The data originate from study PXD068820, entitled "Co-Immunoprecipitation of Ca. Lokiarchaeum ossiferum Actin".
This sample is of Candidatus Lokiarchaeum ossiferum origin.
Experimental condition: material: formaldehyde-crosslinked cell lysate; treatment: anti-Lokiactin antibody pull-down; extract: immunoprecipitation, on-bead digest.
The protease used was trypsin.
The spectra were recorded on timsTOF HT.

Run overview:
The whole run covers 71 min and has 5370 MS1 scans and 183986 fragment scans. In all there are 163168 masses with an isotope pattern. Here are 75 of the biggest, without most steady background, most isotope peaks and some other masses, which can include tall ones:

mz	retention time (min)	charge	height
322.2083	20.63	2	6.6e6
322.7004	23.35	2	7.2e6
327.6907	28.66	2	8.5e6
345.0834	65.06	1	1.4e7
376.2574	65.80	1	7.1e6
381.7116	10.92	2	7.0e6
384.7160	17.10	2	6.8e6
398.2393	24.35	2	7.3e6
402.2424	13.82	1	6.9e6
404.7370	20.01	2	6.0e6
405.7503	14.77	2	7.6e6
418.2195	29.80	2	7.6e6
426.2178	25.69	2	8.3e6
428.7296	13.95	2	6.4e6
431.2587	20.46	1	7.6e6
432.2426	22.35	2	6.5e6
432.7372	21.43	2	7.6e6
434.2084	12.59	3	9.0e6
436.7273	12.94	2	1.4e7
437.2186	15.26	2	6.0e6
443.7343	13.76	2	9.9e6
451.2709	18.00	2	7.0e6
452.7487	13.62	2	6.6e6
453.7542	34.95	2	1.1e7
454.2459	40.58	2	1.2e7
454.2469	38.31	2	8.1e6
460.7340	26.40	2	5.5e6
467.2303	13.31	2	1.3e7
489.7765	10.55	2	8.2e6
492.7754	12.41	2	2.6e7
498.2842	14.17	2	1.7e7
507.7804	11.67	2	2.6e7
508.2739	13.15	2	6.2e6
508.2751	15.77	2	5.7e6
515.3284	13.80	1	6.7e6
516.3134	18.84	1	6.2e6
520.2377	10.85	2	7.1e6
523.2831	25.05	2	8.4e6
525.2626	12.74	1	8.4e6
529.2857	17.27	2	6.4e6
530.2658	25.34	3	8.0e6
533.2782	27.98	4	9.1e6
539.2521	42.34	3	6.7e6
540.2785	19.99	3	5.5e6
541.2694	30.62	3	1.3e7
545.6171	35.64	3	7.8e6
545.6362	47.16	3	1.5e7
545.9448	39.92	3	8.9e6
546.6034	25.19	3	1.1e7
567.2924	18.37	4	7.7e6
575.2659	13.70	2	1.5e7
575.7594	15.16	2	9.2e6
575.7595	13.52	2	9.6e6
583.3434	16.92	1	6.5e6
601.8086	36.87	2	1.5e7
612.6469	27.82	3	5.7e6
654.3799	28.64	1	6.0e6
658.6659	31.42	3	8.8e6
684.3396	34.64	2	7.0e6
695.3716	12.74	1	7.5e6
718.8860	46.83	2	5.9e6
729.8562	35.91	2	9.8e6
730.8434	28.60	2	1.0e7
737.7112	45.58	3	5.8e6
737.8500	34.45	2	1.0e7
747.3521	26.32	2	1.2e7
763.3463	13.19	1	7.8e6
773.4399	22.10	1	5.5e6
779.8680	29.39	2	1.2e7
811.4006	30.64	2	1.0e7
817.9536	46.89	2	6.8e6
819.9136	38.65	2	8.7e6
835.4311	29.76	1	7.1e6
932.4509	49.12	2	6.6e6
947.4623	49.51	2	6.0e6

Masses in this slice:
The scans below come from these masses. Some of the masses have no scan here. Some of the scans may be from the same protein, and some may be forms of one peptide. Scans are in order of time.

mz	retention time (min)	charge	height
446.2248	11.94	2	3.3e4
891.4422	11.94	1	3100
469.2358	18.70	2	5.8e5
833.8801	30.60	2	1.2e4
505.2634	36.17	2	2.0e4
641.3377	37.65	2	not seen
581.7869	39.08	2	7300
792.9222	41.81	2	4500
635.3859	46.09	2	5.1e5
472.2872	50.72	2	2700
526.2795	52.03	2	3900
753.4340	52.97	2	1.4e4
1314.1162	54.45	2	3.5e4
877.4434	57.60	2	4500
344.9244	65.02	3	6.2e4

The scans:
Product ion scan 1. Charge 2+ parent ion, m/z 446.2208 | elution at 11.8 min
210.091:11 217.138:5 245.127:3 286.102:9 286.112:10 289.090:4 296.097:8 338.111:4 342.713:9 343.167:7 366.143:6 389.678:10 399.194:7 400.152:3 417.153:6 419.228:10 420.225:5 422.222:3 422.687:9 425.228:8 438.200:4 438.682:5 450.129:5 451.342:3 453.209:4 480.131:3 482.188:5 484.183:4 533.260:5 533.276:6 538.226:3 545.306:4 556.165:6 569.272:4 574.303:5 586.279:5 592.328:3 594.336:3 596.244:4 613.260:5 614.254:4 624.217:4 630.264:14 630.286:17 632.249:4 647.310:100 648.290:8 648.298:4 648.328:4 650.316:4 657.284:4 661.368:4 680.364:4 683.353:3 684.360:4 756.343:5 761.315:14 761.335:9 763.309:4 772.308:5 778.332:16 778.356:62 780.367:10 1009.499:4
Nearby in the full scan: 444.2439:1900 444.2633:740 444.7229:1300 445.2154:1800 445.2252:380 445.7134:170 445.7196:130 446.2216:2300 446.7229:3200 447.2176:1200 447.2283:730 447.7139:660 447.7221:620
Peaks accounted for:
- 419.23: y4
- 533.26: y5
- 647.31: y6
- 778.36: y7
- 389.68: y7^2+
- 245.13: b2
- 630.29: y6-17
- 761.32: y7-17
- 217.14: a2
- 286.11: NNG internal
- 417.15: MNNG internal
Peptide call: LMNNGNTK
Certainty: 0.90
Source protein: Carboxypeptidase regulatory-like domain-containing protein (NEF87_005053, A0ABY6HZG1)

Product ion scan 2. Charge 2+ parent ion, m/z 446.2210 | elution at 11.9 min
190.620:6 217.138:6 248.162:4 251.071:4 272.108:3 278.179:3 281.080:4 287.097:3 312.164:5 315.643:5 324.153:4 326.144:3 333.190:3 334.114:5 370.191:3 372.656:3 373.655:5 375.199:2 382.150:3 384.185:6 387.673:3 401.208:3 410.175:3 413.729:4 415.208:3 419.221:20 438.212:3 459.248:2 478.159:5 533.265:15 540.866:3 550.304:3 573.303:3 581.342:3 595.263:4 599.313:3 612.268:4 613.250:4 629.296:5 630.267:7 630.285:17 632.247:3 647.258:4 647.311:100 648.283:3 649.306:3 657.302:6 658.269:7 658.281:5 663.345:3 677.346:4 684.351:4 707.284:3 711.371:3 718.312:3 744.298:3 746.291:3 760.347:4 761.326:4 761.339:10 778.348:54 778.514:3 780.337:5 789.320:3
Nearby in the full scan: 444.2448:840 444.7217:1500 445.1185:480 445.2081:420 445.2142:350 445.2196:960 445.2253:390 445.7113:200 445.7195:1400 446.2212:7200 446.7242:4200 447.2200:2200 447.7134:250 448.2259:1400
Same precursor as scan 1 and at about the same time. The peaks in common include that scan's y4, y5, y6 and y7.
Peaks accounted for:
- 248.16: y2
- 419.22: y4
- 533.27: y5
- 647.31: y6
- 324.15: y6^2+
- 778.35: y7
- 401.21: y4-18
- 629.30: y6-18
- 630.29: y6-17
- 315.64: y6-17^2+
- 760.35: y7-18
- 761.33: y7-17
- 217.14: a2
Peptide call: LMNNGNTK
Certainty: 0.99
Source protein: Carboxypeptidase regulatory-like domain-containing protein (NEF87_005053, A0ABY6HZG1)

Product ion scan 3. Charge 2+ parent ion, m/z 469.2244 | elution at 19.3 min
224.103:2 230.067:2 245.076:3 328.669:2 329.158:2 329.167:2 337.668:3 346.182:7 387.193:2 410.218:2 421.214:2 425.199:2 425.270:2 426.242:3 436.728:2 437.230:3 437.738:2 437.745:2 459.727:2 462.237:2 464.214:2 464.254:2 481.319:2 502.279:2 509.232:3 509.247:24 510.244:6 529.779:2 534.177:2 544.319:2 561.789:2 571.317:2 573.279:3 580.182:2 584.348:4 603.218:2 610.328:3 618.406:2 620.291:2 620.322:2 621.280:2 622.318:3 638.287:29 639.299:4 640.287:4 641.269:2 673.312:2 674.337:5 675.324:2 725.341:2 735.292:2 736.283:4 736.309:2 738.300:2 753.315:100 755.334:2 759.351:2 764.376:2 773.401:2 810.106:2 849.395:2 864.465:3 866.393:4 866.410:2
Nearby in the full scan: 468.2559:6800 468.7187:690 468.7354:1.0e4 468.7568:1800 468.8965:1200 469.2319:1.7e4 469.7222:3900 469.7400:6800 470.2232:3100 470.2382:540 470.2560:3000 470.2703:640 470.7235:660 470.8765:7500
Peaks accounted for:
- 346.18: y3
- 509.25: y4
- 638.29: y5
- 753.32: y6
- 866.39: y7
- 329.16: y3-17
- 736.28: y6-17
- 245.08: DE internal
Peptide call: ALDEYGNR
Certainty: 0.99
Source protein: Carboxypeptidase regulatory-like domain-containing protein (NEF87_005053, A0ABY6HZG1)

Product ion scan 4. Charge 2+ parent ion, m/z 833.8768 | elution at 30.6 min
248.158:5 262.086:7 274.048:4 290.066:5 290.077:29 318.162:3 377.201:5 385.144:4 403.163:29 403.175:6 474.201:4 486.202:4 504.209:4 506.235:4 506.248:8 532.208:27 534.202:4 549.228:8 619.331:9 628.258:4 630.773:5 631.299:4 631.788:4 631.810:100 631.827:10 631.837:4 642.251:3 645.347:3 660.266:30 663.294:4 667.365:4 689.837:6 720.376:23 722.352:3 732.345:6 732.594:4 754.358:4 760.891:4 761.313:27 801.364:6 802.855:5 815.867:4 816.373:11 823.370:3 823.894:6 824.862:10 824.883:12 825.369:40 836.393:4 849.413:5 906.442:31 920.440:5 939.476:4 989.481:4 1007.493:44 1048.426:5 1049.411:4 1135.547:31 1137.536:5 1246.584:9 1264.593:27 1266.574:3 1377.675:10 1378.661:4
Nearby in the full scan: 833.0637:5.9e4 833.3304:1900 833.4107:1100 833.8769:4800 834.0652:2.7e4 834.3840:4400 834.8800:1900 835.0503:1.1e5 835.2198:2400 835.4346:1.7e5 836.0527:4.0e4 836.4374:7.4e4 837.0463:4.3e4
Peaks accounted for:
- 248.16: y2
- 377.20: y3
- 506.25: y4
- 619.33: y5
- 720.38: y6
- 849.41: y7
- 906.44: y8
- 1007.49: y9
- 1135.55: y10
- 1264.59: y11
- 1377.68: y12
- 290.08: b2
- 403.16: b3
- 532.21: b4
- 660.27: b5
- 761.31: b6
- 1048.43: b9
- 989.48: y9-18
- 1246.58: y11-18
- 642.25: b5-18
- 262.09: a2
- 504.21: a4
- 825.37: parent-17^2+
Peptide call: C[+57.0215]EIEQTGETLEETK
Certainty: 0.99
Source protein: Carboxypeptidase regulatory-like domain-containing protein (NEF87_005053, A0ABY6HZG1)

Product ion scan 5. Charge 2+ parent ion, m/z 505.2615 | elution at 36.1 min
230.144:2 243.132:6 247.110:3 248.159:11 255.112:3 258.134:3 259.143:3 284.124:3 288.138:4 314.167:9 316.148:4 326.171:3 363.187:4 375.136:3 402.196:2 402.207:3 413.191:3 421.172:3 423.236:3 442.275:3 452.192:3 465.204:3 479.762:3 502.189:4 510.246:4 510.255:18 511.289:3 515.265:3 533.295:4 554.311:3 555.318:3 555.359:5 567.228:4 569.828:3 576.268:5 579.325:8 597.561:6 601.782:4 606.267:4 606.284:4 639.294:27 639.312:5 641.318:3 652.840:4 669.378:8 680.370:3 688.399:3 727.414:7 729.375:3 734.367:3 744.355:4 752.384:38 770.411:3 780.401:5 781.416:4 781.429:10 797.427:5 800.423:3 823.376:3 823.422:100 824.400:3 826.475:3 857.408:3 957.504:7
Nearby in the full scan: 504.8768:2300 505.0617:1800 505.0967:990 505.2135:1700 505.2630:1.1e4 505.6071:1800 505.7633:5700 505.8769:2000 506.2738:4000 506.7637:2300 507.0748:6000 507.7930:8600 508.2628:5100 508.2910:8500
Peaks accounted for:
- 248.16: y2
- 363.19: y3
- 510.26: y4
- 639.29: y5
- 752.38: y6
- 823.42: y7
- 734.37: y6-18
- 744.36: b7-18
- 243.13: LE internal
Peptide call: SVALEFDTK
Certainty: 0.99
Source protein: Carboxypeptidase regulatory-like domain-containing protein (NEF87_005053, A0ABY6HZG1)

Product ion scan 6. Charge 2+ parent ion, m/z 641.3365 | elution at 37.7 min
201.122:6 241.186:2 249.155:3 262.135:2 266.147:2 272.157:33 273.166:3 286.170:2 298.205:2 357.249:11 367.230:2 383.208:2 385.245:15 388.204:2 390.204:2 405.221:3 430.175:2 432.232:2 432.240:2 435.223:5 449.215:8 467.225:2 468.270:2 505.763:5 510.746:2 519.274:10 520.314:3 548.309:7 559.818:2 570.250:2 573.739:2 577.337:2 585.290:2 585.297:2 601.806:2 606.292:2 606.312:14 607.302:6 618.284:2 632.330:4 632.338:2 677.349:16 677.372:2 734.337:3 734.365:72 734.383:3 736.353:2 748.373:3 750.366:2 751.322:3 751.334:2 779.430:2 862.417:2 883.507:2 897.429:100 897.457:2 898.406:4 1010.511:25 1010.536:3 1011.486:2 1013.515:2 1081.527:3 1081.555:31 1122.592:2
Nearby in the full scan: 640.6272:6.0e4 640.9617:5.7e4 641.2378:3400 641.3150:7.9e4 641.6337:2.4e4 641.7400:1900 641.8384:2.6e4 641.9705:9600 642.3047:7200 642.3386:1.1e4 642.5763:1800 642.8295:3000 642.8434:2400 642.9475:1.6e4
Peaks accounted for:
- 262.14: y2
- 432.24: y4
- 519.27: y5
- 606.31: y6
- 677.35: y7
- 734.37: y8
- 897.43: y9
- 449.22: y9^2+
- 1010.51: y10
- 505.76: y10^2+
- 1081.56: y11
- 201.12: b2
- 272.16: b3
- 385.25: b4
- 548.31: b5
- 367.23: b4-18
- 357.25: a4
- 520.31: a5
- 632.33: parent-18^2+
Peptide call: SLAIYGASSGLDK
Certainty: 0.99
Source protein: Carboxypeptidase regulatory-like domain-containing protein (NEF87_005053, A0ABY6HZG1)

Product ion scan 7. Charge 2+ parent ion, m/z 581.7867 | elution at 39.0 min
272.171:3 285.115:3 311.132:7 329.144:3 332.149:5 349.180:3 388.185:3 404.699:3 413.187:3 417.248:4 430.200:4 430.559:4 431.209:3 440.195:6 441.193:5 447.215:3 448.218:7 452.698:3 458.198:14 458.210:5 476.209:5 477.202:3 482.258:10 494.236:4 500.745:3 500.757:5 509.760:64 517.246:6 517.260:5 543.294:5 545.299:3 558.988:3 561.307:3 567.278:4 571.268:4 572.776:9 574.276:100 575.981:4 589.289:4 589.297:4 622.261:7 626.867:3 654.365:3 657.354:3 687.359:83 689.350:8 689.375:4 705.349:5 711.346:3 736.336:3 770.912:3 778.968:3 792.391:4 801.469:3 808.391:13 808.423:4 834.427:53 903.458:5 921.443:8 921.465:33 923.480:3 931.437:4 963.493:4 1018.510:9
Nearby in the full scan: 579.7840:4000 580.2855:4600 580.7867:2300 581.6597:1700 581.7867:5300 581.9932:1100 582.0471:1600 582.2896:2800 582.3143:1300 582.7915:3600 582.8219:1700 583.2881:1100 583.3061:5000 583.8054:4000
Peaks accounted for:
- 272.17: y2
- 517.26: y4
- 574.28: y5
- 687.36: y6
- 834.43: y7
- 921.47: y8
- 1018.51: y9
- 509.76: y9^2+
- 329.14: b4
- 476.21: b5
- 589.30: b6
- 903.46: y8-18
- 500.76: y9-18^2+
- 311.13: b4-18
- 458.20: b5-18
- 448.22: a5
- 572.78: parent-18^2+
Peptide call: SGPSFIGNMPR
Certainty: 0.99
Source protein: Carboxypeptidase regulatory-like domain-containing protein (NEF87_005053, A0ABY6HZG1)

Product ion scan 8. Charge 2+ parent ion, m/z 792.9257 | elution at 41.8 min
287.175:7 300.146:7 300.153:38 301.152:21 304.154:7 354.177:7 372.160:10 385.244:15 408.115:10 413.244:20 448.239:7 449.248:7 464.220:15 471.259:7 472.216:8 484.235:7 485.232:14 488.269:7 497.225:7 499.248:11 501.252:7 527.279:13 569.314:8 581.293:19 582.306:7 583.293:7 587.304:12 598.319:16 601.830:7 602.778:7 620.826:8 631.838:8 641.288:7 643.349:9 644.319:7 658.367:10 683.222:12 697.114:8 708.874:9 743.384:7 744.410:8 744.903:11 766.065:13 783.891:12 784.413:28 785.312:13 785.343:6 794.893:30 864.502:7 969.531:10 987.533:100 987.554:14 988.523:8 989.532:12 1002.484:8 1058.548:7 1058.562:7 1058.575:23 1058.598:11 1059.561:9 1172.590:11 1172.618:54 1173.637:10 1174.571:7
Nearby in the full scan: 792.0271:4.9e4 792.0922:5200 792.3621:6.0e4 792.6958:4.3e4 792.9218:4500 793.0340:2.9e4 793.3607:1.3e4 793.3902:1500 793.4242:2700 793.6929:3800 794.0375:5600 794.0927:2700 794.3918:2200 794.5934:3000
Peaks accounted for:
- 448.24: y4
- 987.53: y9
- 1058.58: y10
- 1172.62: y11
- 643.35: y12^2+
- 743.38: y14^2+
- 300.15: b3
- 413.24: b4
- 527.28: b5
- 598.32: b6
- 969.53: y9-18
- 581.29: b6-17
- 385.24: a4
- 784.41: parent-17^2+
Peptide call: VAEINAPVETISDVK
Certainty: 0.90
Source protein: Carboxypeptidase regulatory-like domain-containing protein (NEF87_005053, A0ABY6HZG1)

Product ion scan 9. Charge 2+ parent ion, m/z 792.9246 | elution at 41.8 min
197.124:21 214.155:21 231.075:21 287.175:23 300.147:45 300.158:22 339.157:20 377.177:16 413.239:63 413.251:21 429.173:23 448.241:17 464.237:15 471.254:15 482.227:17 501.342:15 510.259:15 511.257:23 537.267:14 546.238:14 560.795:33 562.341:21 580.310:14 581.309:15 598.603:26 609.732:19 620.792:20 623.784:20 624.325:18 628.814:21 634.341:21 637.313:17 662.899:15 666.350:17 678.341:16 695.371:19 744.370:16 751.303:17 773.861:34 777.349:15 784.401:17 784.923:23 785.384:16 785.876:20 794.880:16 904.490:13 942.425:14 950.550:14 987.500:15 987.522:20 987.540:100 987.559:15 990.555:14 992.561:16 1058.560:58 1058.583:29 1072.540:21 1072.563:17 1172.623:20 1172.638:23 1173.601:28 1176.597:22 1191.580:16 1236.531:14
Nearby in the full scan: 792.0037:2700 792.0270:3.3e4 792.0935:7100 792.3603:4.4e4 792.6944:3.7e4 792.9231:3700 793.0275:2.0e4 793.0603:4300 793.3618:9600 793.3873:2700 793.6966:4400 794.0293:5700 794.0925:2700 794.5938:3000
The same precursor as scan 8 and at about the same time. Shared peaks include scan 8's b3, b4, y4, y9, y10 and y11.
Peaks accounted for:
- 448.24: y4
- 987.54: y9
- 1058.58: y10
- 1172.62: y11
- 300.16: b3
- 413.24: b4
- 695.37: b7
- 634.34: y12-18^2+
- 510.26: b5-17
- 580.31: b6-18
- 678.34: b7-17
- 784.40: parent-17^2+
Peptide call: VAEINAPVETISDVK
Certainty: 0.90
Source protein: Carboxypeptidase regulatory-like domain-containing protein (NEF87_005053, A0ABY6HZG1)

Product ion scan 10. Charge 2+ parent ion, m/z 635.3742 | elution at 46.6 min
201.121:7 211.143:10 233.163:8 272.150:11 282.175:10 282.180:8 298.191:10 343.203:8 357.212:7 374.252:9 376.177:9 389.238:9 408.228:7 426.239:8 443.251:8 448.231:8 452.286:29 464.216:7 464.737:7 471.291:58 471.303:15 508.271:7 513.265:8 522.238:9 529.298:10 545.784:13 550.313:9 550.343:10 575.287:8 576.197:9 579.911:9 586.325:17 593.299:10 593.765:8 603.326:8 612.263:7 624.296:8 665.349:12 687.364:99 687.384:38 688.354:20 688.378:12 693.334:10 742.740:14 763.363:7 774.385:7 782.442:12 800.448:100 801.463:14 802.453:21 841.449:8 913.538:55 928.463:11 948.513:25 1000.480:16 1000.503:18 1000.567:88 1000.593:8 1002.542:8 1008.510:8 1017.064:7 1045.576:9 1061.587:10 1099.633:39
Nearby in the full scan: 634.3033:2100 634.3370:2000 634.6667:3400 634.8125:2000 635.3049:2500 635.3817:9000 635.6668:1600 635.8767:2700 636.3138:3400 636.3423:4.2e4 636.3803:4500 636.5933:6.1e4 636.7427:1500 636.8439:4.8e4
Peaks accounted for:
- 471.29: y4
- 687.36: y6
- 800.45: y7
- 913.54: y8
- 1000.57: y9
- 1099.63: y10
- 357.21: b4
- 782.44: y7-18
- 452.29: b5-18
- 201.12: SL internal
- 443.25: LLTD internal
Peptide call: AVVSLLTDPNIK
Certainty: 0.99
Source protein: Oxidoreductase (NEF87_000806, A0ABY6HPQ5)

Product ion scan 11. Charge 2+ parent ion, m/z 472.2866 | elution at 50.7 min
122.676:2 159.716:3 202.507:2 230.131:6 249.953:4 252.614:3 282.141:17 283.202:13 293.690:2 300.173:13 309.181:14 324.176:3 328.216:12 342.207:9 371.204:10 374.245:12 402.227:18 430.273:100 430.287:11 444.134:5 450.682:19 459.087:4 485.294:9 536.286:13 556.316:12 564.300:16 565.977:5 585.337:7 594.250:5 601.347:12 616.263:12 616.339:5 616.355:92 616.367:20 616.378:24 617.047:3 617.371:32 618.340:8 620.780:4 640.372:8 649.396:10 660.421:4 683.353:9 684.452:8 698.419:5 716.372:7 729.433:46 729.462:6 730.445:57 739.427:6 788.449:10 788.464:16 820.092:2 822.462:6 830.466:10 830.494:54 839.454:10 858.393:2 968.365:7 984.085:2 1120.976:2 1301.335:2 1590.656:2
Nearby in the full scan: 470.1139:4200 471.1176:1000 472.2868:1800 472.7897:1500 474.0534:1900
Peaks accounted for:
- 430.27: y4
- 616.36: y5
- 729.43: y6
- 830.49: y7
- 328.22: b3
- 585.34: b5
- 698.42: b6
- 342.21: y3-17
- 300.17: y5-17^2+
- 371.20: LWA internal
Peptide call: LTLWAIAR
Certainty: 0.95
Source protein: ORC1-type DNA replication protein (NEF87_000603, A0ABY6HLD8)

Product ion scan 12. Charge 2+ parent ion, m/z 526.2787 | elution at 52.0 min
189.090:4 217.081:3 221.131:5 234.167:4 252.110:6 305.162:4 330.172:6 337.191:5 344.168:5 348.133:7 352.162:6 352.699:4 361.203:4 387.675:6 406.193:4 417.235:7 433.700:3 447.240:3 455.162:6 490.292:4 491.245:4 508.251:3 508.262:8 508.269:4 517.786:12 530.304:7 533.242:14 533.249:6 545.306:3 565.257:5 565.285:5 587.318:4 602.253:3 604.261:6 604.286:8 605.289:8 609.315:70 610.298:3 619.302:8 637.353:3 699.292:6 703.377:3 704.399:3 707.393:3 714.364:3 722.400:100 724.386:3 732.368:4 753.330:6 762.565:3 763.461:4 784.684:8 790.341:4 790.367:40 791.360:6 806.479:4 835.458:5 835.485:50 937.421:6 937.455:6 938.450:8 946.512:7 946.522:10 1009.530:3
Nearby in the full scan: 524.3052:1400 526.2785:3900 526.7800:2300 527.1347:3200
Peaks accounted for:
- 361.20: y2
- 508.27: y3
- 609.32: y4
- 305.16: y4^2+
- 722.40: y5
- 835.49: y6
- 217.08: b2
- 491.25: y3-17
- 352.70: y5-18^2+
- 946.51: y7-18
- 189.09: a2
Peptide call: SEILTFWR
Certainty: 0.99
Source protein: Damage-inducible protein DinB (NEF87_000783, A0ABY6HLW4)

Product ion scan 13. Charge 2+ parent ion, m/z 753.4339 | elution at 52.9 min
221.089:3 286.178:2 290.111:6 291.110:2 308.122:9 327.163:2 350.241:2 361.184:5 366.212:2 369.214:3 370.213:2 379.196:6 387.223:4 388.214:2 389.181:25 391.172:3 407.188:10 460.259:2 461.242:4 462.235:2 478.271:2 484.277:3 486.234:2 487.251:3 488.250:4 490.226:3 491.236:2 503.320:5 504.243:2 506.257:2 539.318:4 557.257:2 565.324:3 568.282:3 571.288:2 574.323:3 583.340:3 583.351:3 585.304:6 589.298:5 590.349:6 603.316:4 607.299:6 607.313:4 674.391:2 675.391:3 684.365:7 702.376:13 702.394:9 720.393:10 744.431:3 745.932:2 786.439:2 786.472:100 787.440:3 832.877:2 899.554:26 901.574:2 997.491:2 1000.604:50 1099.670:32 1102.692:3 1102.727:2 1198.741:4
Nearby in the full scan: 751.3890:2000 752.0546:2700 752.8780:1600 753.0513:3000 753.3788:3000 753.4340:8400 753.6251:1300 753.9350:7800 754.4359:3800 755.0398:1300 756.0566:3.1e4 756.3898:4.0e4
Peaks accounted for:
- 503.32: y5
- 590.35: y6
- 786.47: y8
- 899.55: y9
- 1000.60: y10
- 1099.67: y11
- 1198.74: y12
- 221.09: b2
- 308.12: b3
- 407.19: b4
- 506.26: b5
- 607.31: b6
- 720.39: b7
- 286.18: y3-17
- 290.11: b3-18
- 389.18: b4-18
- 488.25: b5-18
- 589.30: b6-18
- 702.38: b7-18
- 379.20: a4
- 744.43: parent-18^2+
- 387.22: SVVT internal
- 484.28: PVSSI internal
- 583.34: PVSSIV internal
Peptide call: GYSVVTIPVSSIVGK
Certainty: 0.99
Source protein: Carboxypeptidase regulatory-like domain-containing protein (NEF87_005053, A0ABY6HZG1)

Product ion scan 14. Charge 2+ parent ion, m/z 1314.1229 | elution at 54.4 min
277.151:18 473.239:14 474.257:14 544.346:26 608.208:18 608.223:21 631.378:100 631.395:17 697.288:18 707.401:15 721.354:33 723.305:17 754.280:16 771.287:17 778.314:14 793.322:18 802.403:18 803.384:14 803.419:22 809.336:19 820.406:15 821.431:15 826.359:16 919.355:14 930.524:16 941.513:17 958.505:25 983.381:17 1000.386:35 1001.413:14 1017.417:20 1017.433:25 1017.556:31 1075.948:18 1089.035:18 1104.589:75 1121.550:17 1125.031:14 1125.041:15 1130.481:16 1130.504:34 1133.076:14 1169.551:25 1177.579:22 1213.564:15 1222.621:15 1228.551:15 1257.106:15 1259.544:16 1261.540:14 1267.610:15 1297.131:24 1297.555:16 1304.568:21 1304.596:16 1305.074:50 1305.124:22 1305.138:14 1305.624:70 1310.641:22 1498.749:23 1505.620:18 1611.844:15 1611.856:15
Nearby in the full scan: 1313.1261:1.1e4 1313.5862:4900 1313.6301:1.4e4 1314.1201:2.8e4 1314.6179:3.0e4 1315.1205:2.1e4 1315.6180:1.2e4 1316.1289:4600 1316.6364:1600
Peaks accounted for:
- 544.35: y5
- 631.38: y6
- 930.52: y9
- 1017.56: y10
- 1104.59: y11
- 1257.11: y23^2+
- 1017.42: b9
- 1130.50: b10
- 1259.54: b11
- 771.29: b7-18
- 1000.39: b9-17
- 1305.12: parent-18^2+
- 1305.62: parent-17^2+
Peptide call: NSYSSSYEVLETYSSDAISAQVVK
Certainty: 0.90
Source protein: Carboxypeptidase regulatory-like domain-containing protein (NEF87_005053, A0ABY6HZG1)

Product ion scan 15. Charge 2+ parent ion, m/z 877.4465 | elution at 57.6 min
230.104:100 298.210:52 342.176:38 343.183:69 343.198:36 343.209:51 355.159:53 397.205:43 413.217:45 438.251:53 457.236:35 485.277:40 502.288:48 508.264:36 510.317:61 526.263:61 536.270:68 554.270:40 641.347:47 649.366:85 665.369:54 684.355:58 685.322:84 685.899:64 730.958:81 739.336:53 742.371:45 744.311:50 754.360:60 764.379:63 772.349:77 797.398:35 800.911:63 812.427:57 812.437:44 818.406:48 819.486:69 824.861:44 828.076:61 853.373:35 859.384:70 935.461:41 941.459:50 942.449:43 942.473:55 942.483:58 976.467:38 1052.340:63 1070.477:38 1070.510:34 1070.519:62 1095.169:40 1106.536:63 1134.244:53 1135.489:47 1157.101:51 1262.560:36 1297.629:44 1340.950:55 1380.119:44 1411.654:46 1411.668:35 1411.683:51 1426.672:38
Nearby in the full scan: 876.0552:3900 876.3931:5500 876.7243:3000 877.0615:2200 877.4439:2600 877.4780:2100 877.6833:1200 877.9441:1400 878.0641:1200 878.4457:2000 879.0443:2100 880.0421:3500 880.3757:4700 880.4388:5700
Peaks accounted for:
- 649.37: y5
- 812.43: y6
- 941.46: y7
- 1070.52: y8
- 1297.63: y10
- 1411.68: y11
- 343.20: b3
- 457.24: b4
- 684.36: b6
- 942.45: b8
- 485.28: y4-17
- 754.36: y12-17^2+
- 818.41: y13-17^2+
Peptide call: TQLNNLEEYFQNLK
Certainty: 0.90
Source protein: Damage-inducible protein DinB (NEF87_000783, A0ABY6HLW4)

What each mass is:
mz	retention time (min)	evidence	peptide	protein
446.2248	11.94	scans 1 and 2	LMNNGNTK	Carboxypeptidase regulatory-like domain-containing protein (A0ABY6HZG1)
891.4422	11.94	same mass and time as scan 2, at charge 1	LMNNGNTK	Carboxypeptidase regulatory-like domain-containing protein (A0ABY6HZG1)
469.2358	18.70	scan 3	ALDEYGNR	Carboxypeptidase regulatory-like domain-containing protein (A0ABY6HZG1)
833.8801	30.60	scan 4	C[+57.0215]EIEQTGETLEETK	Carboxypeptidase regulatory-like domain-containing protein (A0ABY6HZG1)
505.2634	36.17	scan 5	SVALEFDTK	Carboxypeptidase regulatory-like domain-containing protein (A0ABY6HZG1)
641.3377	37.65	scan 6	SLAIYGASSGLDK	Carboxypeptidase regulatory-like domain-containing protein (A0ABY6HZG1)
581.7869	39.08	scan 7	SGPSFIGNMPR	Carboxypeptidase regulatory-like domain-containing protein (A0ABY6HZG1)
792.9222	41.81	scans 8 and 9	VAEINAPVETISDVK	Carboxypeptidase regulatory-like domain-containing protein (A0ABY6HZG1)
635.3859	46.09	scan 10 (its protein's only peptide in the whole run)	AVVSLLTDPNIK	Oxidoreductase (A0ABY6HPQ5) (rests on one peptide)
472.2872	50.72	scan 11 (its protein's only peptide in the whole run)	LTLWAIAR	ORC1-type DNA replication protein (A0ABY6HLD8) (rests on one peptide)
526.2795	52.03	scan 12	SEILTFWR	Damage-inducible protein DinB (A0ABY6HLW4)
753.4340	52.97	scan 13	GYSVVTIPVSSIVGK	Carboxypeptidase regulatory-like domain-containing protein (A0ABY6HZG1)
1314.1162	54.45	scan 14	NSYSSSYEVLETYSSDAISAQVVK	Carboxypeptidase regulatory-like domain-containing protein (A0ABY6HZG1)
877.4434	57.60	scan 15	TQLNNLEEYFQNLK	Damage-inducible protein DinB (A0ABY6HLW4)
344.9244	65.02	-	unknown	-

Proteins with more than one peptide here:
- Scans 1, 2, 3, 4, 5, 6, 7, 8, 9, 13 and 14: 9 peptides of Carboxypeptidase regulatory-like domain-containing protein (NEF87_005053, A0ABY6HZG1). These scans cover residues 188-211, 264-272, 377-391, 854-866, 938-948, 1011-1018, 1126-1133, 1192-1205 and 1247-1261 of its 1303 residues.
- Scans 12 and 15: 2 peptides of Damage-inducible protein DinB (NEF87_000783, A0ABY6HLW4). These scans cover residues 80-101 of its 160 residues.